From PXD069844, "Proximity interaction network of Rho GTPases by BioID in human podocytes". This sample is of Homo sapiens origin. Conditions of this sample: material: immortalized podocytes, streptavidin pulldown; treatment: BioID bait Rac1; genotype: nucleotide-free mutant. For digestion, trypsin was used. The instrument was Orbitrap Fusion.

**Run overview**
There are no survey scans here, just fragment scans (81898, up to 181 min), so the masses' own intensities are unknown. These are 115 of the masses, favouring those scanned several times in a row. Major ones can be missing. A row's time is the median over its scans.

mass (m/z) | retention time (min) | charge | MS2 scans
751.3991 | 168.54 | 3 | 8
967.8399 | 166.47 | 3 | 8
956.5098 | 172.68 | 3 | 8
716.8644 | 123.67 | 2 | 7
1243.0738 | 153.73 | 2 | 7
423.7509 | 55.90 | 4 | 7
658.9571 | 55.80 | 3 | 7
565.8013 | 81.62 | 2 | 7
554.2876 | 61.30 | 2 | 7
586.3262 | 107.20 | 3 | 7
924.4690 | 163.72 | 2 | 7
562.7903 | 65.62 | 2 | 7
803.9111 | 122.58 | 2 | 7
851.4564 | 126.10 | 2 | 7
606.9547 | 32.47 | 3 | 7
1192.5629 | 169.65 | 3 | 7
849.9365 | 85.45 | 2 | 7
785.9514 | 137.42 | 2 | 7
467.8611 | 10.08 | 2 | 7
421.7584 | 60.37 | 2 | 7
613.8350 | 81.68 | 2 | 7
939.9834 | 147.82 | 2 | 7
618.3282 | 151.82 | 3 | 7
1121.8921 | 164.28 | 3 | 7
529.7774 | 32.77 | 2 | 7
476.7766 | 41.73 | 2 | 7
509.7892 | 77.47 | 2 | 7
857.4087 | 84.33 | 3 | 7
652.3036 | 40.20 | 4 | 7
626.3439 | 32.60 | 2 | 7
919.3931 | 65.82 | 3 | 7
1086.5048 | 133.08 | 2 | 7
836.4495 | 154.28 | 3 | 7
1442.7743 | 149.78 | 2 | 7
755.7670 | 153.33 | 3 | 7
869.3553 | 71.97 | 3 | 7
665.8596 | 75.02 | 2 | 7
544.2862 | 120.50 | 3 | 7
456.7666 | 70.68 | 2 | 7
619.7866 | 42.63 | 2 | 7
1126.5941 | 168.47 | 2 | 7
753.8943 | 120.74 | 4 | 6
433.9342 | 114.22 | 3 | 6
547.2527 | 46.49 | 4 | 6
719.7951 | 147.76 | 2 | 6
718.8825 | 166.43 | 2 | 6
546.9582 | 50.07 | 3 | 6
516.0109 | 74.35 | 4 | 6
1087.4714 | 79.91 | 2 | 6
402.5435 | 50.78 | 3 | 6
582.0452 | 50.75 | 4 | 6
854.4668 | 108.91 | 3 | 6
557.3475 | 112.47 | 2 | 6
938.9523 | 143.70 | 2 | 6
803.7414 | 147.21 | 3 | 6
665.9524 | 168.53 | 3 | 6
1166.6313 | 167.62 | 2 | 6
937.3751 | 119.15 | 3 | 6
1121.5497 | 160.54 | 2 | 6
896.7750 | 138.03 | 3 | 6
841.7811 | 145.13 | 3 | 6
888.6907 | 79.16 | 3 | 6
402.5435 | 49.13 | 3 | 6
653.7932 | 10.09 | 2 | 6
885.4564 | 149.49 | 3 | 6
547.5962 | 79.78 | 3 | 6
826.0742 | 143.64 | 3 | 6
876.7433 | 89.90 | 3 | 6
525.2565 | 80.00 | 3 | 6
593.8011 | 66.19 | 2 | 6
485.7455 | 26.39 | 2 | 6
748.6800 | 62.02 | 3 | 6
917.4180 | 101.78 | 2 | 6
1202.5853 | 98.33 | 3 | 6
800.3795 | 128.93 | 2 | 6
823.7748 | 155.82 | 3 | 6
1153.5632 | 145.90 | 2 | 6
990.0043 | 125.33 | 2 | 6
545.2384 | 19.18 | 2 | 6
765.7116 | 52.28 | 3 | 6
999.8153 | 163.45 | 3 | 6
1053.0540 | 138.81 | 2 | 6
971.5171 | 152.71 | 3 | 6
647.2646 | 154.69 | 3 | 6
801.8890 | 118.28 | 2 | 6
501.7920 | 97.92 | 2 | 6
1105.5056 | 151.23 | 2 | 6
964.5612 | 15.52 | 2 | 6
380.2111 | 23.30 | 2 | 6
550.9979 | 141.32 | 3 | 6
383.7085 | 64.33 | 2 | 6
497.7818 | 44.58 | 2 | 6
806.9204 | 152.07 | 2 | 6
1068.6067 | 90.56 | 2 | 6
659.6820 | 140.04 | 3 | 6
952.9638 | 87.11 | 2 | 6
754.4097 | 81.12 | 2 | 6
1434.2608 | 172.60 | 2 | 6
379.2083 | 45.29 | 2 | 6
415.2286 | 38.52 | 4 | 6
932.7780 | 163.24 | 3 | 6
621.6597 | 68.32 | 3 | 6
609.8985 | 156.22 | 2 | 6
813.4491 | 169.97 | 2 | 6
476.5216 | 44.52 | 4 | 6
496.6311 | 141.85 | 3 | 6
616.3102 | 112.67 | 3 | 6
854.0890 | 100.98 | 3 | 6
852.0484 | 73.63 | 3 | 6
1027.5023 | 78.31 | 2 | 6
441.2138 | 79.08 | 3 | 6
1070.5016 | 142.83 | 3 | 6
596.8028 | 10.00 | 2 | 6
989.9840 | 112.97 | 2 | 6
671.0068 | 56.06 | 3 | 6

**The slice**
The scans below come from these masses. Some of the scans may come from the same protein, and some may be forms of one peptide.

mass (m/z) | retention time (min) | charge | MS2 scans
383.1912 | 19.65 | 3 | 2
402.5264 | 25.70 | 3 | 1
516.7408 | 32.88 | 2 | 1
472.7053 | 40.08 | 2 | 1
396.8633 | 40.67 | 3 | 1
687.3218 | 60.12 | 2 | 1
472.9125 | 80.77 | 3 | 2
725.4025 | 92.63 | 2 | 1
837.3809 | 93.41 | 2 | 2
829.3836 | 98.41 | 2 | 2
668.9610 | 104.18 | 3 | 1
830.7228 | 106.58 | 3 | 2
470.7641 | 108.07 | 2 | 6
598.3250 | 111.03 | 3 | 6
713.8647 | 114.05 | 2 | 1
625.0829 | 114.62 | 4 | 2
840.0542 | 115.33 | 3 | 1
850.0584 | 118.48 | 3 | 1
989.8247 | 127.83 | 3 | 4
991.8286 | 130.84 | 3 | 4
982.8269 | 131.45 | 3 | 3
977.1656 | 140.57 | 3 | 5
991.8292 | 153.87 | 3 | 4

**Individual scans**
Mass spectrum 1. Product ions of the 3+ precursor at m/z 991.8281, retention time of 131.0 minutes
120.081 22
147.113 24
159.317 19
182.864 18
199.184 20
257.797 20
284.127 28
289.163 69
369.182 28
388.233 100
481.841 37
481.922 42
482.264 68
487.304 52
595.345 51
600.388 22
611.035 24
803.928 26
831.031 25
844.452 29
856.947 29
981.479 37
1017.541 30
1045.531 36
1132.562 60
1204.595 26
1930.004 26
Ranked matches:
* IDGPVISESTPIAETIM(ox)ASSNES(fo)LVVNR - 35%
What each peak is:
289.163	y2
388.233	y3
482.264	b5
487.304	y4
595.345	b6
600.388	y5
844.452	y7
981.479	b10-H2O
1045.531	y9
1132.562	y10

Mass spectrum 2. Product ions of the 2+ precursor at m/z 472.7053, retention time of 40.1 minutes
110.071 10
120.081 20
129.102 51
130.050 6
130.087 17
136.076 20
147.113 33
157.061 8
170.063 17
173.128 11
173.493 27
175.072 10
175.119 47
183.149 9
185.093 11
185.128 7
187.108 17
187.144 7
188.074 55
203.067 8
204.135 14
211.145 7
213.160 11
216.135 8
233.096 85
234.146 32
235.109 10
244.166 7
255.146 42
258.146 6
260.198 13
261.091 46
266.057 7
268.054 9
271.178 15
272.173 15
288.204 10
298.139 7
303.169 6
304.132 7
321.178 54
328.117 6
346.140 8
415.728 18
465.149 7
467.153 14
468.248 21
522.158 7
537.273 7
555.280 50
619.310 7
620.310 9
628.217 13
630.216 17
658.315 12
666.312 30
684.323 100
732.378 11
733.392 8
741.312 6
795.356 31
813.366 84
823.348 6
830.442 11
Ranked matches:
* MEESFSSK - 99%
What each peak is:
120.081	imm. F
129.102	y1-H2O
130.087	y1-NH3
147.113	y1
157.061	int. SS-H2O
175.072	int. SS
216.135	y2-H2O
233.096	a2
234.146	y2
235.109	int. SF
261.091	b2
303.169	y3-H2O
321.178	y3
468.248	y4
537.273	y5-H2O
555.280	y5
666.312	y6-H2O
684.323	y6
795.356	y7-H2O
813.366	y7

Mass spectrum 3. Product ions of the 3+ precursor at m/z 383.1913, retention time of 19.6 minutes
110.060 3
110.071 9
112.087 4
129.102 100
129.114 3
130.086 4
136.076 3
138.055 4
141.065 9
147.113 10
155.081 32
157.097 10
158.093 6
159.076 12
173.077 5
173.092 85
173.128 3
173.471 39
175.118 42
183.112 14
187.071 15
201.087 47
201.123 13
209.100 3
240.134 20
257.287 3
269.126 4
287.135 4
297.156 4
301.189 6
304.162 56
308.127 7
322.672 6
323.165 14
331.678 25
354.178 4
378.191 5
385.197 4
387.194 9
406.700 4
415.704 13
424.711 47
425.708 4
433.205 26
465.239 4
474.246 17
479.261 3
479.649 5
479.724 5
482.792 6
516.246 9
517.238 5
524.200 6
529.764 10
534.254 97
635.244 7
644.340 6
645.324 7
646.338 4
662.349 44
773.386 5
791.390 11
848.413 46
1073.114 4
Ranked matches:
* AEVGEKTEER - 99%
What each peak is:
112.087	imm. R-NH3
129.102	int. VG-CO
129.114	imm. R
157.097	int. VG
158.093	y1-NH3
159.076	int. GE-CO
173.092	a2
175.118	y1
187.071	int. GE
201.087	b2
287.135	y2-NH3
304.162	y2
322.672	y5-H2O^2+
323.165	y5-NH3^2+
331.678	y5^2+
387.194	y6-H2O^2+
415.704	y7-H2O^2+
424.711	y7^2+
433.205	y3
465.239	y8-H2O^2+
474.246	y8^2+
516.246	y4-H2O
529.764	y9-H2O^2+
534.254	y4
644.340	y5-H2O
645.324	y5-NH3
662.349	y5
773.386	y6-H2O
791.390	y6
848.413	y7

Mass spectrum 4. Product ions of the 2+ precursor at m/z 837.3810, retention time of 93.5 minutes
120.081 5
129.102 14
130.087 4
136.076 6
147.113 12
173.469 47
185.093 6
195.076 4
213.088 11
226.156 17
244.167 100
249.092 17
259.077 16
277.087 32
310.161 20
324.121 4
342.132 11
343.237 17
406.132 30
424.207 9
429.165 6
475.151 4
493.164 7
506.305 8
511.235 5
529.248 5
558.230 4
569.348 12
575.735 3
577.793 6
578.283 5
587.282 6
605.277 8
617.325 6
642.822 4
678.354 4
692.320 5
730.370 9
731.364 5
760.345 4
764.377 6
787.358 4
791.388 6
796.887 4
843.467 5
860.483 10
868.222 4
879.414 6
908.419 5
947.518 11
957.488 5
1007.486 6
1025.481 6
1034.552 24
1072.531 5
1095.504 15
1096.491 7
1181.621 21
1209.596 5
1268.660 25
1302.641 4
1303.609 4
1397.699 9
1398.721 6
Ranked matches:
* M(ox)EESFSSK(bio)YVPK - 90%
What each peak is:
120.081	imm. F
129.102	y1-H2O
130.087	y1-NH3
136.076	imm. Y
147.113	y1
213.088	b2-CH4SO
226.156	y2-H2O
244.167	y2
249.092	a2
259.077	b2-H2O
277.087	b2
342.132	b3-CH4SO
343.237	y3
406.132	b3
429.165	b4-CH4SO
475.151	b4-H2O
493.164	b4
506.305	y4
511.235	int. SSK(bio)-H2O
529.248	int. SSK(bio)
575.735	b8-H2O^2+
692.320	int. SSK(bio)Y
843.467	y5-NH3
860.483	y5
947.518	y6
1034.552	y7
1181.621	y8
1268.660	y9
1397.699	y10

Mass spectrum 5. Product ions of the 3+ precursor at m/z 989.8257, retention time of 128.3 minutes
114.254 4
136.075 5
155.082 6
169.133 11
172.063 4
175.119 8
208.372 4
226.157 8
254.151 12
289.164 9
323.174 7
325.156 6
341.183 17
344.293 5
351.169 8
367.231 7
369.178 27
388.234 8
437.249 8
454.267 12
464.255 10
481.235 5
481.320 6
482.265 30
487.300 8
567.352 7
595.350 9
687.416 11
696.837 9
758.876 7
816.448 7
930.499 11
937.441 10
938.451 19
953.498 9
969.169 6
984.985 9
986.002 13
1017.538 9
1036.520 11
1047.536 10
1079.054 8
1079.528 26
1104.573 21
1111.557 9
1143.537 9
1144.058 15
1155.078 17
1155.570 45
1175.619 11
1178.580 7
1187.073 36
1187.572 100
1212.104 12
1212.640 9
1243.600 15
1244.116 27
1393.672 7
Ranked matches:
* IDGPVISESTPIAETIM(ox)ASSNESLVVNR with a sodium ion in place of a proton (+21.982 Da) (unlocalised) - 90%
What each peak is:
175.119	y1
254.151	int. GPV
289.164	y2
369.178	int. DGPV
388.234	y3
454.267	a5
464.255	b5-H2O
482.265	b5
487.300	y4
567.352	a6
595.350	b6
687.416	y6
816.448	y7
930.499	y8
984.985	y18^2+
1017.538	y9
1104.573	y10
1111.557	y21-CH4SO^2+
1143.537	y21^2+
1155.078	y22-CH4SO^2+
1175.619	y11
1187.073	y22^2+
1187.572	y22^2+ M+1
1243.600	y23^2+

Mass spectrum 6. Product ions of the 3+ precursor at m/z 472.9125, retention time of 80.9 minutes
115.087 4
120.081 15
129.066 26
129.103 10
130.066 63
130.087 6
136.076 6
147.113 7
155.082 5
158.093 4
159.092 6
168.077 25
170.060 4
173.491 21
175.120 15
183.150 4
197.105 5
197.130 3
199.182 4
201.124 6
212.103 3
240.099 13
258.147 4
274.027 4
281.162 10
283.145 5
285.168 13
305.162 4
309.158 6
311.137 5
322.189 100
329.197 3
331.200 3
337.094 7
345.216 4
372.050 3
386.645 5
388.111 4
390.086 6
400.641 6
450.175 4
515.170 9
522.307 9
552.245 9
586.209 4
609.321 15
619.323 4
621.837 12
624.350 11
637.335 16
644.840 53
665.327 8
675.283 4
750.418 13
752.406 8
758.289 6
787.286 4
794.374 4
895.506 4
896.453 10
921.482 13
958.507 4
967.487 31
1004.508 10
Ranked matches:
* GAAGRPLELS(fo)DFR - 90%
What each peak is:
120.081	imm. F
129.066	b2
158.093	y1-NH3
175.120	y1
285.168	int. AGR
305.162	y2-NH3
322.189	y2
552.245	y4
609.321	y10^2+
644.840	y11^2+
665.327	y5
752.406	b8
794.374	y6
1004.508	y8

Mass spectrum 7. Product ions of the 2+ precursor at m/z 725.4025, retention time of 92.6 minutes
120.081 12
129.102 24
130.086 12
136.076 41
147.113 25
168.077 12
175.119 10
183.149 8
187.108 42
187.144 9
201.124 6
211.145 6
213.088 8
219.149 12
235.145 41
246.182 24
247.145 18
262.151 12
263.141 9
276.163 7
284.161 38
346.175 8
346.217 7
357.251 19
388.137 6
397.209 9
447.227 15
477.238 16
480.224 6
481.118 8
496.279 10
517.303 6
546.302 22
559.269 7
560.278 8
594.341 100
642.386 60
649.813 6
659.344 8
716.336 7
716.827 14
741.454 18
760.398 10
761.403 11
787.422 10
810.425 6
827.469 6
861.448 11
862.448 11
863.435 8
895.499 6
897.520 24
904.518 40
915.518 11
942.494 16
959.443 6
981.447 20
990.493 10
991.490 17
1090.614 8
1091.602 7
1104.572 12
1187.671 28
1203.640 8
Ranked matches:
* YVPK(cm)YVPLADVK - 75%
What each peak is:
129.102	y1-H2O
130.086	y1-NH3
136.076	imm. Y
147.113	y1
183.149	int. PL-CO
211.145	int. PL
235.145	a2
246.182	y2
263.141	b2
284.161	int. PK(cm)
397.209	int. PLAD
447.227	int. PK(cm)Y
496.279	int. PLADV
546.302	b4
594.341	y10^2+
642.386	y6
741.454	y7
904.518	y8
1090.614	y9
1187.671	y10

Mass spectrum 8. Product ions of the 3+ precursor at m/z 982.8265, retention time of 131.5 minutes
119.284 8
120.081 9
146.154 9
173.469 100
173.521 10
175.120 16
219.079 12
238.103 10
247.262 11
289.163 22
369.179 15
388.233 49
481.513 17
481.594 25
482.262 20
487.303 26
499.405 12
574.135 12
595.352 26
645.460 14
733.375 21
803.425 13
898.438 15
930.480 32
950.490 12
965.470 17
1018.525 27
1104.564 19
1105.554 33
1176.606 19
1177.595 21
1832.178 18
Compared with scan 5, the neutral mass is about 21.00 Da lighter. Shared peaks include scan 5's b5, b6, y1, y2, y3 and y4.
Ranked matches:
* IDGPVISESTPIAETIM(ox)ASSN(deam)ESLVVNR - 80%
What each peak is:
175.120	y1
219.079	int. M(ox)A
289.163	y2
369.179	int. DGPV
388.233	y3
482.262	b5
487.303	y4
595.352	b6
965.470	y18-H2O^2+
1018.525	y9
1105.554	y10
1176.606	y11

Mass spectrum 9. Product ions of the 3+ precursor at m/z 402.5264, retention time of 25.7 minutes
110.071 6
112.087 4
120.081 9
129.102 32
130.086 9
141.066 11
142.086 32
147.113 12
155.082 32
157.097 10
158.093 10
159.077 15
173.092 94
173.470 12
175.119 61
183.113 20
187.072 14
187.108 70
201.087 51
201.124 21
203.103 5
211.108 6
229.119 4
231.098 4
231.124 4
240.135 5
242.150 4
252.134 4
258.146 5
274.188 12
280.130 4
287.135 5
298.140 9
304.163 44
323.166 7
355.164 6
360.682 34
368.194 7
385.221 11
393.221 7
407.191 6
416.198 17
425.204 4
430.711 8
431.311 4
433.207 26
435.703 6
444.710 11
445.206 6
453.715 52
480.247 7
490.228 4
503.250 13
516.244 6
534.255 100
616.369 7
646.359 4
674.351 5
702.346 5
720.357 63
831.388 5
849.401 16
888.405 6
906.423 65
Against scan 3, the neutral mass is about 58.01 Da heavier. Shared peaks include that scan's b2, y1, y2, y3 and y4. Shifted by that mass, divided by the ion's charge: scan 3's y5 to 720.357, y5^2+ to 360.682, y6 to 849.401, y7 to 906.423, y7^2+ to 453.715.
Ranked matches:
* AEVGEK(cm)TEER - 75%
What each peak is:
112.087	imm. R-NH3
129.102	int. VG-CO
157.097	int. VG
158.093	y1-NH3
159.077	int. GE-CO
173.092	a2
175.119	y1
187.072	int. GE
201.087	b2
201.124	int. EV-CO
203.103	int. TE-CO
211.108	int. EV-H2O
229.119	int. EV
231.098	int. TE
287.135	y2-NH3
304.163	y2
360.682	y5^2+
416.198	y6-H2O^2+
425.204	y6^2+
433.207	y3
444.710	y7-H2O^2+
445.206	y7-NH3^2+
453.715	y7^2+
503.250	y8^2+
516.244	y4-H2O
534.255	y4
702.346	y5-H2O
720.357	y5
831.388	y6-H2O
849.401	y6
888.405	y7-H2O
906.423	y7

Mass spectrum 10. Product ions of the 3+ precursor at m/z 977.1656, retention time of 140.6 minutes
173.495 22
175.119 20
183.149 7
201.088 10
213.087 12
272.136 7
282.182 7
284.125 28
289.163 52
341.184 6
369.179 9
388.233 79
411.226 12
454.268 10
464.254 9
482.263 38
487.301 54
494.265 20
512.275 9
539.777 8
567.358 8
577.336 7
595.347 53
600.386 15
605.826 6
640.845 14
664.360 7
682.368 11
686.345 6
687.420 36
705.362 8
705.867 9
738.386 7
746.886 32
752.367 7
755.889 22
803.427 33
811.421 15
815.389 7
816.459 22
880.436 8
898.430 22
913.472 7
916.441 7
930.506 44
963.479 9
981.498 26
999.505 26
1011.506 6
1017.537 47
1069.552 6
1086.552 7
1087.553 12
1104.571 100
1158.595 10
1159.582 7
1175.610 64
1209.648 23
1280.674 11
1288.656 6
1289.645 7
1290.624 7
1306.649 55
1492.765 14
Against scan 5, the neutral mass is about 37.98 Da lighter. Recurring here: that scan's y3, y4, y6, y7, y8, y9, y10 and y11.
Ranked matches:
* IDGPVISESTPIAETIMASSNESLVVNR - 99%
What each peak is:
175.119	y1
201.088	int. AE
272.136	y2-NH3
282.182	int. PIA
289.163	y2
369.179	int. DGPV
388.233	y3
411.226	int. PIAE
454.268	a5
464.254	b5-H2O
482.263	b5
487.301	y4
512.275	int. PIAET
577.336	b6-H2O
595.347	b6
600.386	y5
687.420	y6
811.421	b8
816.459	y7
913.472	y8-NH3
930.506	y8
981.498	b10-H2O
999.505	b10
1017.537	y9
1086.552	y10-H2O
1087.553	y10-NH3
1104.571	y10
1175.610	y11
1209.648	b12
1280.674	b13
1306.649	y12
1492.765	b15-H2O

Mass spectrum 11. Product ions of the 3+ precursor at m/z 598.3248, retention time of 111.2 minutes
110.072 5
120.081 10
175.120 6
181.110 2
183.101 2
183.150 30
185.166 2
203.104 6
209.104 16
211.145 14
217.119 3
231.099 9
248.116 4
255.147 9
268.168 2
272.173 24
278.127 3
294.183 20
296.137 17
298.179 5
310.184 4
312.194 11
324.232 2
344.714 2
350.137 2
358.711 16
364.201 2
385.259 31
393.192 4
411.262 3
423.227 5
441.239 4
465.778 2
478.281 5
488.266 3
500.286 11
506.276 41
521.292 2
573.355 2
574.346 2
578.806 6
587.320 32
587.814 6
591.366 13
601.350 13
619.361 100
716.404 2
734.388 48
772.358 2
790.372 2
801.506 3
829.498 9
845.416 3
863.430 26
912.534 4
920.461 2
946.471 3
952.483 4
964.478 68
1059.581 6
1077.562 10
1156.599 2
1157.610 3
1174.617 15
Ranked matches:
* HASPILPITEFSDIPR - 99%
What each peak is:
110.072	imm. H
120.081	imm. F
175.120	y1
181.110	a2
183.150	int. PI-CO
203.104	int. TE-CO
209.104	b2
211.145	int. PI
231.099	int. TE
255.147	y2-NH3
272.173	y2
278.127	b3-H2O
294.183	int. PIT-H2O
296.137	b3
298.179	int. SPI
310.184	b6^2+
312.194	int. PIT
324.232	int. PIL
350.137	int. FSD
358.711	b7^2+
385.259	y3
393.192	b4
411.262	int. SPIL
441.239	int. PITE
465.778	b9^2+
478.281	a5
488.266	b5-H2O
500.286	y4
506.276	b5
521.292	b10-H2O^2+
578.806	y10-H2O^2+
587.320	y5
587.814	y10^2+
591.366	a6
601.350	b6-H2O
619.361	b6
734.388	y6
801.506	a8
829.498	b8
845.416	y7-H2O
863.430	y7
912.534	b9-H2O
946.471	y8-H2O
964.478	y8
1059.581	b10
1077.562	y9
1156.599	y10-H2O
1174.617	y10

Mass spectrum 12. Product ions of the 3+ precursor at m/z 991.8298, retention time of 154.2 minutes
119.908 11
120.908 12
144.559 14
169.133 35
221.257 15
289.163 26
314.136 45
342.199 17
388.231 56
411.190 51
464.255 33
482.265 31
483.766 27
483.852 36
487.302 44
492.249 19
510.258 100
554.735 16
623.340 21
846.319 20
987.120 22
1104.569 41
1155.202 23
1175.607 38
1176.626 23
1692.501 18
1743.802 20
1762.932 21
Ranked matches:
* (fo)-IDGPVISESTPIAETIM(ox)ASSNESLVVNR - 40%
What each peak is:
289.163	y2
314.136	b3
388.231	y3
411.190	b4
482.265	a5
487.302	y4
492.249	b5-H2O
510.258	b5
623.340	b6
1104.569	y10
1175.607	y11

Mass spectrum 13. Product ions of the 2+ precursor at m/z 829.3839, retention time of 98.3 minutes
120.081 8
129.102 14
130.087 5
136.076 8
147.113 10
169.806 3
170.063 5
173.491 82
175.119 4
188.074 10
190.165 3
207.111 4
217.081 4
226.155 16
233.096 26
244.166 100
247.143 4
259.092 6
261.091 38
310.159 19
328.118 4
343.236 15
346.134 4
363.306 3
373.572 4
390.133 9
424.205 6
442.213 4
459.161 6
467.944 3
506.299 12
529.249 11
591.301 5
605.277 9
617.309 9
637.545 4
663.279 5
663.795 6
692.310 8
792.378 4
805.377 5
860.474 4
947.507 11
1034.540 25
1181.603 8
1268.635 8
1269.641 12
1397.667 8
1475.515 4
Against scan 4, this peptide measures about 15.99 Da lighter. Recurring here: scan 4's y2, y3, y4, y5, y6, y7, y8 and y9. Shifted by that mass: that scan's b2 to 261.091, b3 to 390.133.
Ranked matches:
* MEESFSSK(bio)YVPK - 90%
What each peak is:
120.081	imm. F
129.102	y1-H2O
130.087	y1-NH3
136.076	imm. Y
147.113	y1
217.081	int. ES
226.155	y2-H2O
233.096	a2
244.166	y2
259.092	int. EE
261.091	b2
343.236	y3
390.133	b3
424.205	int. SK(bio)-H2O
442.213	int. SK(bio)
459.161	b4-H2O
506.299	y4
529.249	int. SSK(bio)
591.301	y8^2+
605.277	int. SK(bio)Y
617.309	int. K(bio)YV
692.310	int. SSK(bio)Y
860.474	y5
947.507	y6
1034.540	y7
1181.603	y8
1268.635	y9
1269.641	y9 M+1
1397.667	y10

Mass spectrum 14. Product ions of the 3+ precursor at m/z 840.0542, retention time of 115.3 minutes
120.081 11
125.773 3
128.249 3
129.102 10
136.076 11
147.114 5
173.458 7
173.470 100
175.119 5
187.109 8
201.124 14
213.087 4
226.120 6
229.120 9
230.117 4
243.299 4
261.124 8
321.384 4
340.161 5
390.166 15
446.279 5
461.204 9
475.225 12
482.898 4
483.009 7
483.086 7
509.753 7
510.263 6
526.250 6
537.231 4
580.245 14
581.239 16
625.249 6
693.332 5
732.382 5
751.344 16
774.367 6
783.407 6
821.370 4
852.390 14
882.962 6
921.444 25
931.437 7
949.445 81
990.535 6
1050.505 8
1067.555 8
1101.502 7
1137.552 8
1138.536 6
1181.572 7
Ranked matches:
* (fo)-DILKEM(ox)FPYEASTPTGISASC(cm)R - 70%
* DILK(fo)EM(ox)FPYEASTPTGISASC(cm)R - 15%
Localization is not certain.
What each peak is, assuming the first:
120.081	imm. F
136.076	imm. Y
175.119	y1
201.124	int. IS
229.120	a2
261.124	int. PY
390.166	int. PYE
461.204	int. PYEA
475.225	y9^2+
509.753	b8^2+
581.239	y5
751.344	y7
774.367	b6
852.390	y8
921.444	b7
931.437	y9-H2O
949.445	y9
1050.505	y10
1181.572	b9

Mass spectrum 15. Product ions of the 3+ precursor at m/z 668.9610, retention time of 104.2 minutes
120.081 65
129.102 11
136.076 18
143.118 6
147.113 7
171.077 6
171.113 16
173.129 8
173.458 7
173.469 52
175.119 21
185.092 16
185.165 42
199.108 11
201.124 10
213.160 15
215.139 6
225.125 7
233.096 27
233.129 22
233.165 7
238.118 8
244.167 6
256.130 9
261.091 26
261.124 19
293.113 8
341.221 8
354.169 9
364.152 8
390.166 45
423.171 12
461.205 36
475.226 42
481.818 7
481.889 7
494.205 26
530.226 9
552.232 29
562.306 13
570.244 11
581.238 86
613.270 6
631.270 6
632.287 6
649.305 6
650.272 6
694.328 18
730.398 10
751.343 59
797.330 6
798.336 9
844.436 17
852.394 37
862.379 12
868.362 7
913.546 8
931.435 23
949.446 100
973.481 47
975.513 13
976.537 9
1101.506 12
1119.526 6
Ranked matches:
* EMFPYEASTPTGISASC(cm)R - 99%
What each peak is:
120.081	imm. F
136.076	imm. Y
143.118	int. GI-CO
171.113	int. GI
173.129	int. IS-CO
175.119	y1
199.108	int. TP
201.124	int. IS
233.096	a2
233.129	int. PY-CO
238.118	int. PTG-H2O
256.130	int. PTG
261.091	b2
261.124	int. PY
293.113	int. YE
364.152	int. YEA
390.166	int. PYE
423.171	y3
461.205	int. PYEA
475.226	y9^2+
494.205	y4
581.238	y5
650.272	b5-H2O
694.328	y6
751.343	y7
797.330	b6
852.394	y8
868.362	b7
931.435	y9-H2O
949.446	y9
1119.526	y11-H2O

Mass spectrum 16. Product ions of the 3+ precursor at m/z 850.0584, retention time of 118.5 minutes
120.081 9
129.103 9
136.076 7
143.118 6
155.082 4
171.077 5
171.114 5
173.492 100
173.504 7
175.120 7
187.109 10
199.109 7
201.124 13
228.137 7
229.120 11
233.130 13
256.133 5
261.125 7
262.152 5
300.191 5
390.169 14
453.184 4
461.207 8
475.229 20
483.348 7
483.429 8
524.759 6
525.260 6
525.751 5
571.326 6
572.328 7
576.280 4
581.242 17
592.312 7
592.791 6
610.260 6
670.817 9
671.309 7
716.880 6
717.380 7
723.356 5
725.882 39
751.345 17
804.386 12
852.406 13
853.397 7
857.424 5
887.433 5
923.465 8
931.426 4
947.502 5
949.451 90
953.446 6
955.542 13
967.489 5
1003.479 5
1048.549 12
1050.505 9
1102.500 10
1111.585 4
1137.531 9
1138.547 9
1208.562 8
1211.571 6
Relative to scan 15, this peptide measures about 543.29 Da heavier. The peaks in common include scan 15's y1, y5, y7, y8, y9 and y9^2+. Shifted by that mass: scan 15's b2 to 804.386 (b6 here).
Ranked matches:
* DILK(cm)EM(ox)FPYEASTPTGISASC(cm)R - 70%
What each peak is:
120.081	imm. F
136.076	imm. Y
175.120	y1
201.124	a2
229.120	b2
256.133	int. PTG
390.169	int. PYE
461.207	int. PYEA
475.229	y9^2+
524.759	b8^2+
525.260	b8^2+ M+1
525.751	y10^2+
581.242	y5
610.260	int. K(cm)EM(ox)F
670.817	b10^2+
751.345	y7
804.386	b6
852.406	y8
931.426	y9-H2O
949.451	y9
1050.505	y10
1137.531	y11
1208.562	y12
1211.571	b9

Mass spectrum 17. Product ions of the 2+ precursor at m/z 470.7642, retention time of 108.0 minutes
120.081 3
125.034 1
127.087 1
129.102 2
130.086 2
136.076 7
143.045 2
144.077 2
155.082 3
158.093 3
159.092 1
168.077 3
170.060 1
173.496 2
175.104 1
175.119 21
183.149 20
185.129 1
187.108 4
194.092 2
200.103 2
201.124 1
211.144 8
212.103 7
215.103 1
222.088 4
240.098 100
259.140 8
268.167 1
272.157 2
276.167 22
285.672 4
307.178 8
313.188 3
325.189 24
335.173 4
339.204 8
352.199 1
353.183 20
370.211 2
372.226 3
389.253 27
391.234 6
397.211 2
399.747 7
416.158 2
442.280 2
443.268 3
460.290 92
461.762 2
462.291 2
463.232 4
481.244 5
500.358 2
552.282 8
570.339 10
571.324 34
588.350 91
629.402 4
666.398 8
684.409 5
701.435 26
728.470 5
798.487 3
Ranked matches:
* (fo)-GGPLQALTR - 90%
What each peak is:
125.034	b2-H2O
127.087	int. GP-CO
143.045	b2
155.082	int. GP
158.093	y1-NH3
175.119	y1
183.149	int. PL-CO
185.129	int. AL
200.103	int. QA
211.144	int. PL
212.103	a3
222.088	b3-H2O
240.098	b3
259.140	y2-NH3
268.167	int. GPL
276.167	y2
285.672	y5-H2O^2+
313.188	int. LQA
325.189	a4
335.173	b4-H2O
339.204	int. PLQ
353.183	b4
372.226	y3-NH3
389.253	y3
391.234	y7-NH3^2+
399.747	y7^2+
442.280	y4-H2O
443.268	y4-NH3
460.290	y4
461.762	precursor-H2O^2+
463.232	b5-H2O
481.244	b5
552.282	b6
570.339	y5-H2O
571.324	y5-NH3
588.350	y5
684.409	y6-NH3
701.435	y6
798.487	y7

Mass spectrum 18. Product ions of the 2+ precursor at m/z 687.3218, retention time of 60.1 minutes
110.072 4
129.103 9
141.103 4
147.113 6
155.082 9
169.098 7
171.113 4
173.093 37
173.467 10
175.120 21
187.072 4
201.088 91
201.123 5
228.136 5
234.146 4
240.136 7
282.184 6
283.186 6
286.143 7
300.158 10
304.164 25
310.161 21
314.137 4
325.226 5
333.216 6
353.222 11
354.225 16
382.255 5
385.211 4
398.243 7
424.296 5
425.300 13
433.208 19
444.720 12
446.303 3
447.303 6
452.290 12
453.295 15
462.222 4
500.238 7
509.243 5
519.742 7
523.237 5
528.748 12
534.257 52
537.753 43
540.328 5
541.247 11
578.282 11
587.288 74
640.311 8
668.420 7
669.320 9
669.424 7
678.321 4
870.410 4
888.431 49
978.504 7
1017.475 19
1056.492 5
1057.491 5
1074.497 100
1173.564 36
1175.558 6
Relative to scan 3, this peptide measures about 226.08 Da heavier. Shared peaks include that scan's b2, y1, y2, y3 and y4. Moved by the same mass, divided by the ion's charge: scan 3's y5 to 888.431, y5^2+ to 444.720, y6 to 1017.475, y7 to 1074.497, y7^2+ to 537.753.
Ranked matches:
* AEVGEK(bio)TEER - 90%
What each peak is:
173.093	a2
175.120	y1
187.072	int. GE
201.088	b2
286.143	int. EVG
300.158	b3
304.164	y2
433.208	y3
444.720	y5^2+
462.222	b7-H2O^2+
500.238	y6-H2O^2+
509.243	y6^2+
523.237	int. GEK(bio)-H2O
528.748	y7-H2O^2+
534.257	y4
537.753	y7^2+
541.247	int. GEK(bio)
578.282	y8-H2O^2+
587.288	y8^2+
678.321	precursor-H2O^2+
888.431	y5
1017.475	y6
1056.492	y7-H2O
1057.491	y7-H2O M+1
1074.497	y7
1173.564	y8

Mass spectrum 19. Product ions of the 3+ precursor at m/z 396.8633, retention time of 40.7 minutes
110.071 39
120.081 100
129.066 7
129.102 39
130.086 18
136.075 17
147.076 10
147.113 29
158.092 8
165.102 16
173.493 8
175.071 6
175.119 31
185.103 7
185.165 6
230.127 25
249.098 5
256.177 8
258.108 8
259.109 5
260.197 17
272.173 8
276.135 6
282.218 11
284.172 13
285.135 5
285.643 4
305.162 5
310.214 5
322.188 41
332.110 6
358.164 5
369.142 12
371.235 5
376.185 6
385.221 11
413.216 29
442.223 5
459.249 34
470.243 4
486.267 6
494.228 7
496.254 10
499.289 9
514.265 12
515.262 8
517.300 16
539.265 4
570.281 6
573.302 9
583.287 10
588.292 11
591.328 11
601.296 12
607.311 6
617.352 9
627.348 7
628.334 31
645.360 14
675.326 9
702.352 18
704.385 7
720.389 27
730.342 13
Ranked matches:
* (fo)-RVETSEHFR - 80%
What each peak is:
110.071	imm. H
120.081	imm. F
158.092	y1-NH3
175.119	y1
185.103	b1
230.127	y3^2+
256.177	a2
284.172	b2
285.135	int. HF
285.643	y4-H2O^2+
305.162	y2-NH3
322.188	y2
385.221	a3
413.216	b3
442.223	y3-NH3
459.249	y3
486.267	a4
494.228	y8-NH3^2+
496.254	b4-H2O
514.265	b4
570.281	y4-H2O
573.302	a5
583.287	b5-H2O
588.292	y4
601.296	b5
675.326	y5
730.342	b6

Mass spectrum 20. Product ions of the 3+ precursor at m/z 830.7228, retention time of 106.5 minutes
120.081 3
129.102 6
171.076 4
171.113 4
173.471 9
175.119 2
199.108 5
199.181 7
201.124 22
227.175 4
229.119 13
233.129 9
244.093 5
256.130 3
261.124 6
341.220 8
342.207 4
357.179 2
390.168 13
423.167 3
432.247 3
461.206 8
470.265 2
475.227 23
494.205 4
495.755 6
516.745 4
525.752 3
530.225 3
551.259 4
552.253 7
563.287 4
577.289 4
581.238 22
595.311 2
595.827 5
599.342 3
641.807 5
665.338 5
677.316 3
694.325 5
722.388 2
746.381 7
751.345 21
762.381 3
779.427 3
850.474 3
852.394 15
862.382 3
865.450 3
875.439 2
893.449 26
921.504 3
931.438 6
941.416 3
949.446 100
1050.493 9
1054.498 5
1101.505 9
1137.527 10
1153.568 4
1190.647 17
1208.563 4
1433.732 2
Compared with scan 15, this peptide measures about 485.29 Da heavier. Shared peaks include scan 15's y3, y4, y5, y6, y7, y8, y9 and y9^2+. Shifted by that mass: scan 15's b2 to 746.381 (b6 here).
Ranked matches:
* DILKEM(ox)FPYEASTPTGISASC(cm)R - 99%
What each peak is:
120.081	imm. F
171.113	int. GI
175.119	y1
199.108	int. TP
199.181	int. IL-CO
201.124	a2
227.175	int. IL
229.119	b2
233.129	int. PY-CO
256.130	int. PTG
261.124	int. PY
342.207	b3
357.179	int. ASTP
390.168	int. PYE
423.167	y3
461.206	int. PYEA
475.227	y9^2+
494.205	y4
495.755	b8^2+
516.745	y10-H2O^2+
525.752	y10^2+
552.253	int. KEM(ox)F
577.289	b9^2+
581.238	y5
599.342	b5
641.807	b10^2+
694.325	y6
746.381	b6
751.345	y7
852.394	y8
865.450	a7
875.439	b7-H2O
893.449	b7
931.438	y9-H2O
949.446	y9
1050.493	y10
1137.527	y11
1153.568	b9
1208.563	y12

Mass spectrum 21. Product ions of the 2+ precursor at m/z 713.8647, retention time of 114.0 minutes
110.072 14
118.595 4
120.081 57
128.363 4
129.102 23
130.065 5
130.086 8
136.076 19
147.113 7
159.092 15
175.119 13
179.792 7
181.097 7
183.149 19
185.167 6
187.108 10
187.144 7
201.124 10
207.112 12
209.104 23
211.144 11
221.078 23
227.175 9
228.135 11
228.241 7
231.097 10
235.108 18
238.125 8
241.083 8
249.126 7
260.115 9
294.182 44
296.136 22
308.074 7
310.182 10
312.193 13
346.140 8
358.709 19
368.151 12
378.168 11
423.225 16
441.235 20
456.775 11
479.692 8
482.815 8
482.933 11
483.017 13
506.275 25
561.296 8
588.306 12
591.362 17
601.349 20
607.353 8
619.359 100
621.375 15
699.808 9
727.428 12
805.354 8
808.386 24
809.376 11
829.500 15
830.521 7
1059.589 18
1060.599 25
Relative to scan 11, the neutral mass is about 366.24 Da lighter. Shared peaks include scan 11's b2, b3, b5, b6, b6^2+, b7^2+, b8 and b10. Shifted by that mass: that scan's y5 to 221.078 (y2 here), y6 to 368.151 (y3 here), y10 to 808.386 (y7 here).
Ranked matches:
* HASPILPITEFSD - 99%
What each peak is:
110.072	imm. H
120.081	imm. F
183.149	int. PI-CO
207.112	int. FS-CO
209.104	b2
211.144	int. PI
221.078	y2
227.175	int. IL
231.097	int. TE
235.108	int. FS
294.182	int. PIT-H2O
296.136	b3
310.182	b6^2+
312.193	int. PIT
358.709	b7^2+
368.151	y3
378.168	int. TEF
441.235	int. PITE
456.775	b9-H2O^2+
506.275	b5
588.306	int. PITEF
591.362	a6
601.349	b6-H2O
619.359	b6
808.386	y7
829.500	b8
1059.589	b10

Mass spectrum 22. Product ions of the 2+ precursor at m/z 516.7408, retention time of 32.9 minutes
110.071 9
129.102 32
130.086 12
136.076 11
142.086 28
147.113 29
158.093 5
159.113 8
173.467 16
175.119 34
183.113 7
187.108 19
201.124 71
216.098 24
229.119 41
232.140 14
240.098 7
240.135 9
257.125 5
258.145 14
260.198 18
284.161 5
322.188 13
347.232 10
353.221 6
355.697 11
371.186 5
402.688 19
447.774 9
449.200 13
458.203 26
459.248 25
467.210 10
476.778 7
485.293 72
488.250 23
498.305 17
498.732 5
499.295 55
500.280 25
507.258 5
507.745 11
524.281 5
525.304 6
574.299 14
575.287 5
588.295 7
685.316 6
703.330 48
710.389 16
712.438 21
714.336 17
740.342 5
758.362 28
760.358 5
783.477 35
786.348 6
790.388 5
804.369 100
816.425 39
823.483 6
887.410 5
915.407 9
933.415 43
Ranked matches:
* VETS(fo)EHFR - 90%
What each peak is:
110.071	imm. H
158.093	y1-NH3
175.119	y1
201.124	a2
229.119	b2
322.188	y2
402.688	y6^2+
458.203	y7-H2O^2+
459.248	y3
467.210	y7^2+
507.745	precursor-H2O^2+
588.295	y4
685.316	y5-H2O
703.330	y5
786.348	y6-H2O
804.369	y6
915.407	y7-H2O
933.415	y7

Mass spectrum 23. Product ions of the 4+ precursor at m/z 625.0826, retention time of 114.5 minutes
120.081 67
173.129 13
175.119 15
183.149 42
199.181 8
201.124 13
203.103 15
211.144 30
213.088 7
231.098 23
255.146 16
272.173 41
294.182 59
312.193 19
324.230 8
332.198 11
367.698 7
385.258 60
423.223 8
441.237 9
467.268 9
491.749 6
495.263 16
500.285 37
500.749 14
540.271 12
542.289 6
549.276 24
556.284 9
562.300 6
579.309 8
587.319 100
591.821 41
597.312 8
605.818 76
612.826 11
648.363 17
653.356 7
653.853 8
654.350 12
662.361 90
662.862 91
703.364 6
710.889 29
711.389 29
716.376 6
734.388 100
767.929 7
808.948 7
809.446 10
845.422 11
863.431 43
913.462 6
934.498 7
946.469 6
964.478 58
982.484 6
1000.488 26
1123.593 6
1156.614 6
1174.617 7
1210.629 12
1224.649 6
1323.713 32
Relative to scan 11, the neutral mass is about 704.35 Da heavier. Shared peaks include that scan's y2, y3, y4, y5, y6, y7, y8 and y10. Shifted by that mass, divided by the ion's charge: scan 11's b2 to 913.462 (b8 here), b3 to 1000.488 (b9 here), b5 to 1210.629 (b11 here), b6 to 1323.713 (b12 here), b6^2+ to 662.361 (b12^2+ here).
Ranked matches:
* VTGNFK(cm)HASPILPITEFSDIPR - 65%
What each peak is:
120.081	imm. F
173.129	a2
175.119	y1
183.149	int. PI-CO
201.124	b2
203.103	int. TE-CO
211.144	int. PI
213.088	int. TE-H2O
231.098	int. TE
255.146	y2-NH3
272.173	y2
294.182	int. PIT-H2O
312.193	int. PIT
324.230	int. PIL
367.698	y6^2+
385.258	y3
441.237	int. PITE
500.285	y4
500.749	b9^2+
540.271	b10-H2O^2+
549.276	b10^2+
587.319	y5
605.818	b11^2+
653.356	b12-H2O^2+
653.853	b12-NH3^2+
654.350	b12-NH3^2+ M+1
662.361	b12^2+
662.862	b12^2+ M+1
710.889	b13^2+
711.389	b13^2+ M+1
716.376	y6-H2O
734.388	y6
808.948	b15-H2O^2+
809.446	b15-NH3^2+
845.422	y7-H2O
863.431	y7
913.462	b8
946.469	y8-H2O
964.478	y8
982.484	b9-H2O
1000.488	b9
1156.614	y10-H2O
1174.617	y10
1210.629	b11
1323.713	b12

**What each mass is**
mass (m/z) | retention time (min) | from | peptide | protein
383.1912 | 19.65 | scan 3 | AEVGEKTEER | TMPO
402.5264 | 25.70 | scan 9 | AEVGEK(cm)TEER (uncertain) | TMPO, if the peptide is right
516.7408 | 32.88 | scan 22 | VETS(fo)EHFR | TMPO
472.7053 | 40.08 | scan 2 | MEESFSSK | TMPO
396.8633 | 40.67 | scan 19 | (fo)-RVETSEHFR (uncertain) | TMPO, if the peptide is right
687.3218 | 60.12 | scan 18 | AEVGEK(bio)TEER | TMPO
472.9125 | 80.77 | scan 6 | GAAGRPLELS(fo)DFR | TMPO
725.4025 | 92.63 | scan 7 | YVPK(cm)YVPLADVK (uncertain) | TMPO, if the peptide is right
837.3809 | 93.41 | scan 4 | M(ox)EESFSSK(bio)YVPK | TMPO
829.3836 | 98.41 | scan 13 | MEESFSSK(bio)YVPK | TMPO
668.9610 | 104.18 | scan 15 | EMFPYEASTPTGISASC(cm)R | TMPO
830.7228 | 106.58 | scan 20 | DILKEM(ox)FPYEASTPTGISASC(cm)R | TMPO
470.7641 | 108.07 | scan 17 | (fo)-GGPLQALTR | TMPO
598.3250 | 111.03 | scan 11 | HASPILPITEFSDIPR | TMPO
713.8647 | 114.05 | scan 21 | HASPILPITEFSD | TMPO
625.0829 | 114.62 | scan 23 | VTGNFK(cm)HASPILPITEFSDIPR (uncertain) | TMPO, if the peptide is right
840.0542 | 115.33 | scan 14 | (fo)-DILKEM(ox)FPYEASTPTGISASC(cm)R (site uncertain) | TMPO
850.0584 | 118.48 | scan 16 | DILK(cm)EM(ox)FPYEASTPTGISASC(cm)R (uncertain) | TMPO, if the peptide is right
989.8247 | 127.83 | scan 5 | IDGPVISESTPIAETIM(ox)ASSNESLVVNR + a sodium ion in place of a proton (+21.982 Da) (site open) | TMPO
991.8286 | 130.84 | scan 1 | IDGPVISESTPIAETIM(ox)ASSNES(fo)LVVNR (only a guess) | TMPO, if the peptide is right
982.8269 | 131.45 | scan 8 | IDGPVISESTPIAETIM(ox)ASSN(deam)ESLVVNR (uncertain) | TMPO, if the peptide is right
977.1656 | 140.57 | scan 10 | IDGPVISESTPIAETIMASSNESLVVNR | TMPO
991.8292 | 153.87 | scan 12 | (fo)-IDGPVISESTPIAETIM(ox)ASSNESLVVNR (only a guess) | TMPO, if the peptide is right

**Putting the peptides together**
- Scans 2, 3, 4, 5, 6, 10, 11, 13, 14, 15, 17, 18, 20, 21 and 22: 11 peptides of Lamina-associated polypeptide 2, isoforms beta/gamma (TMPO, P42167). These scans cover residues 240-248, 262-297, 304-319, 329-338, 343-364 and 369-393 of its 454 residues. Scans 1, 7, 8, 9, 12, 16, 19 and 23 may belong here too.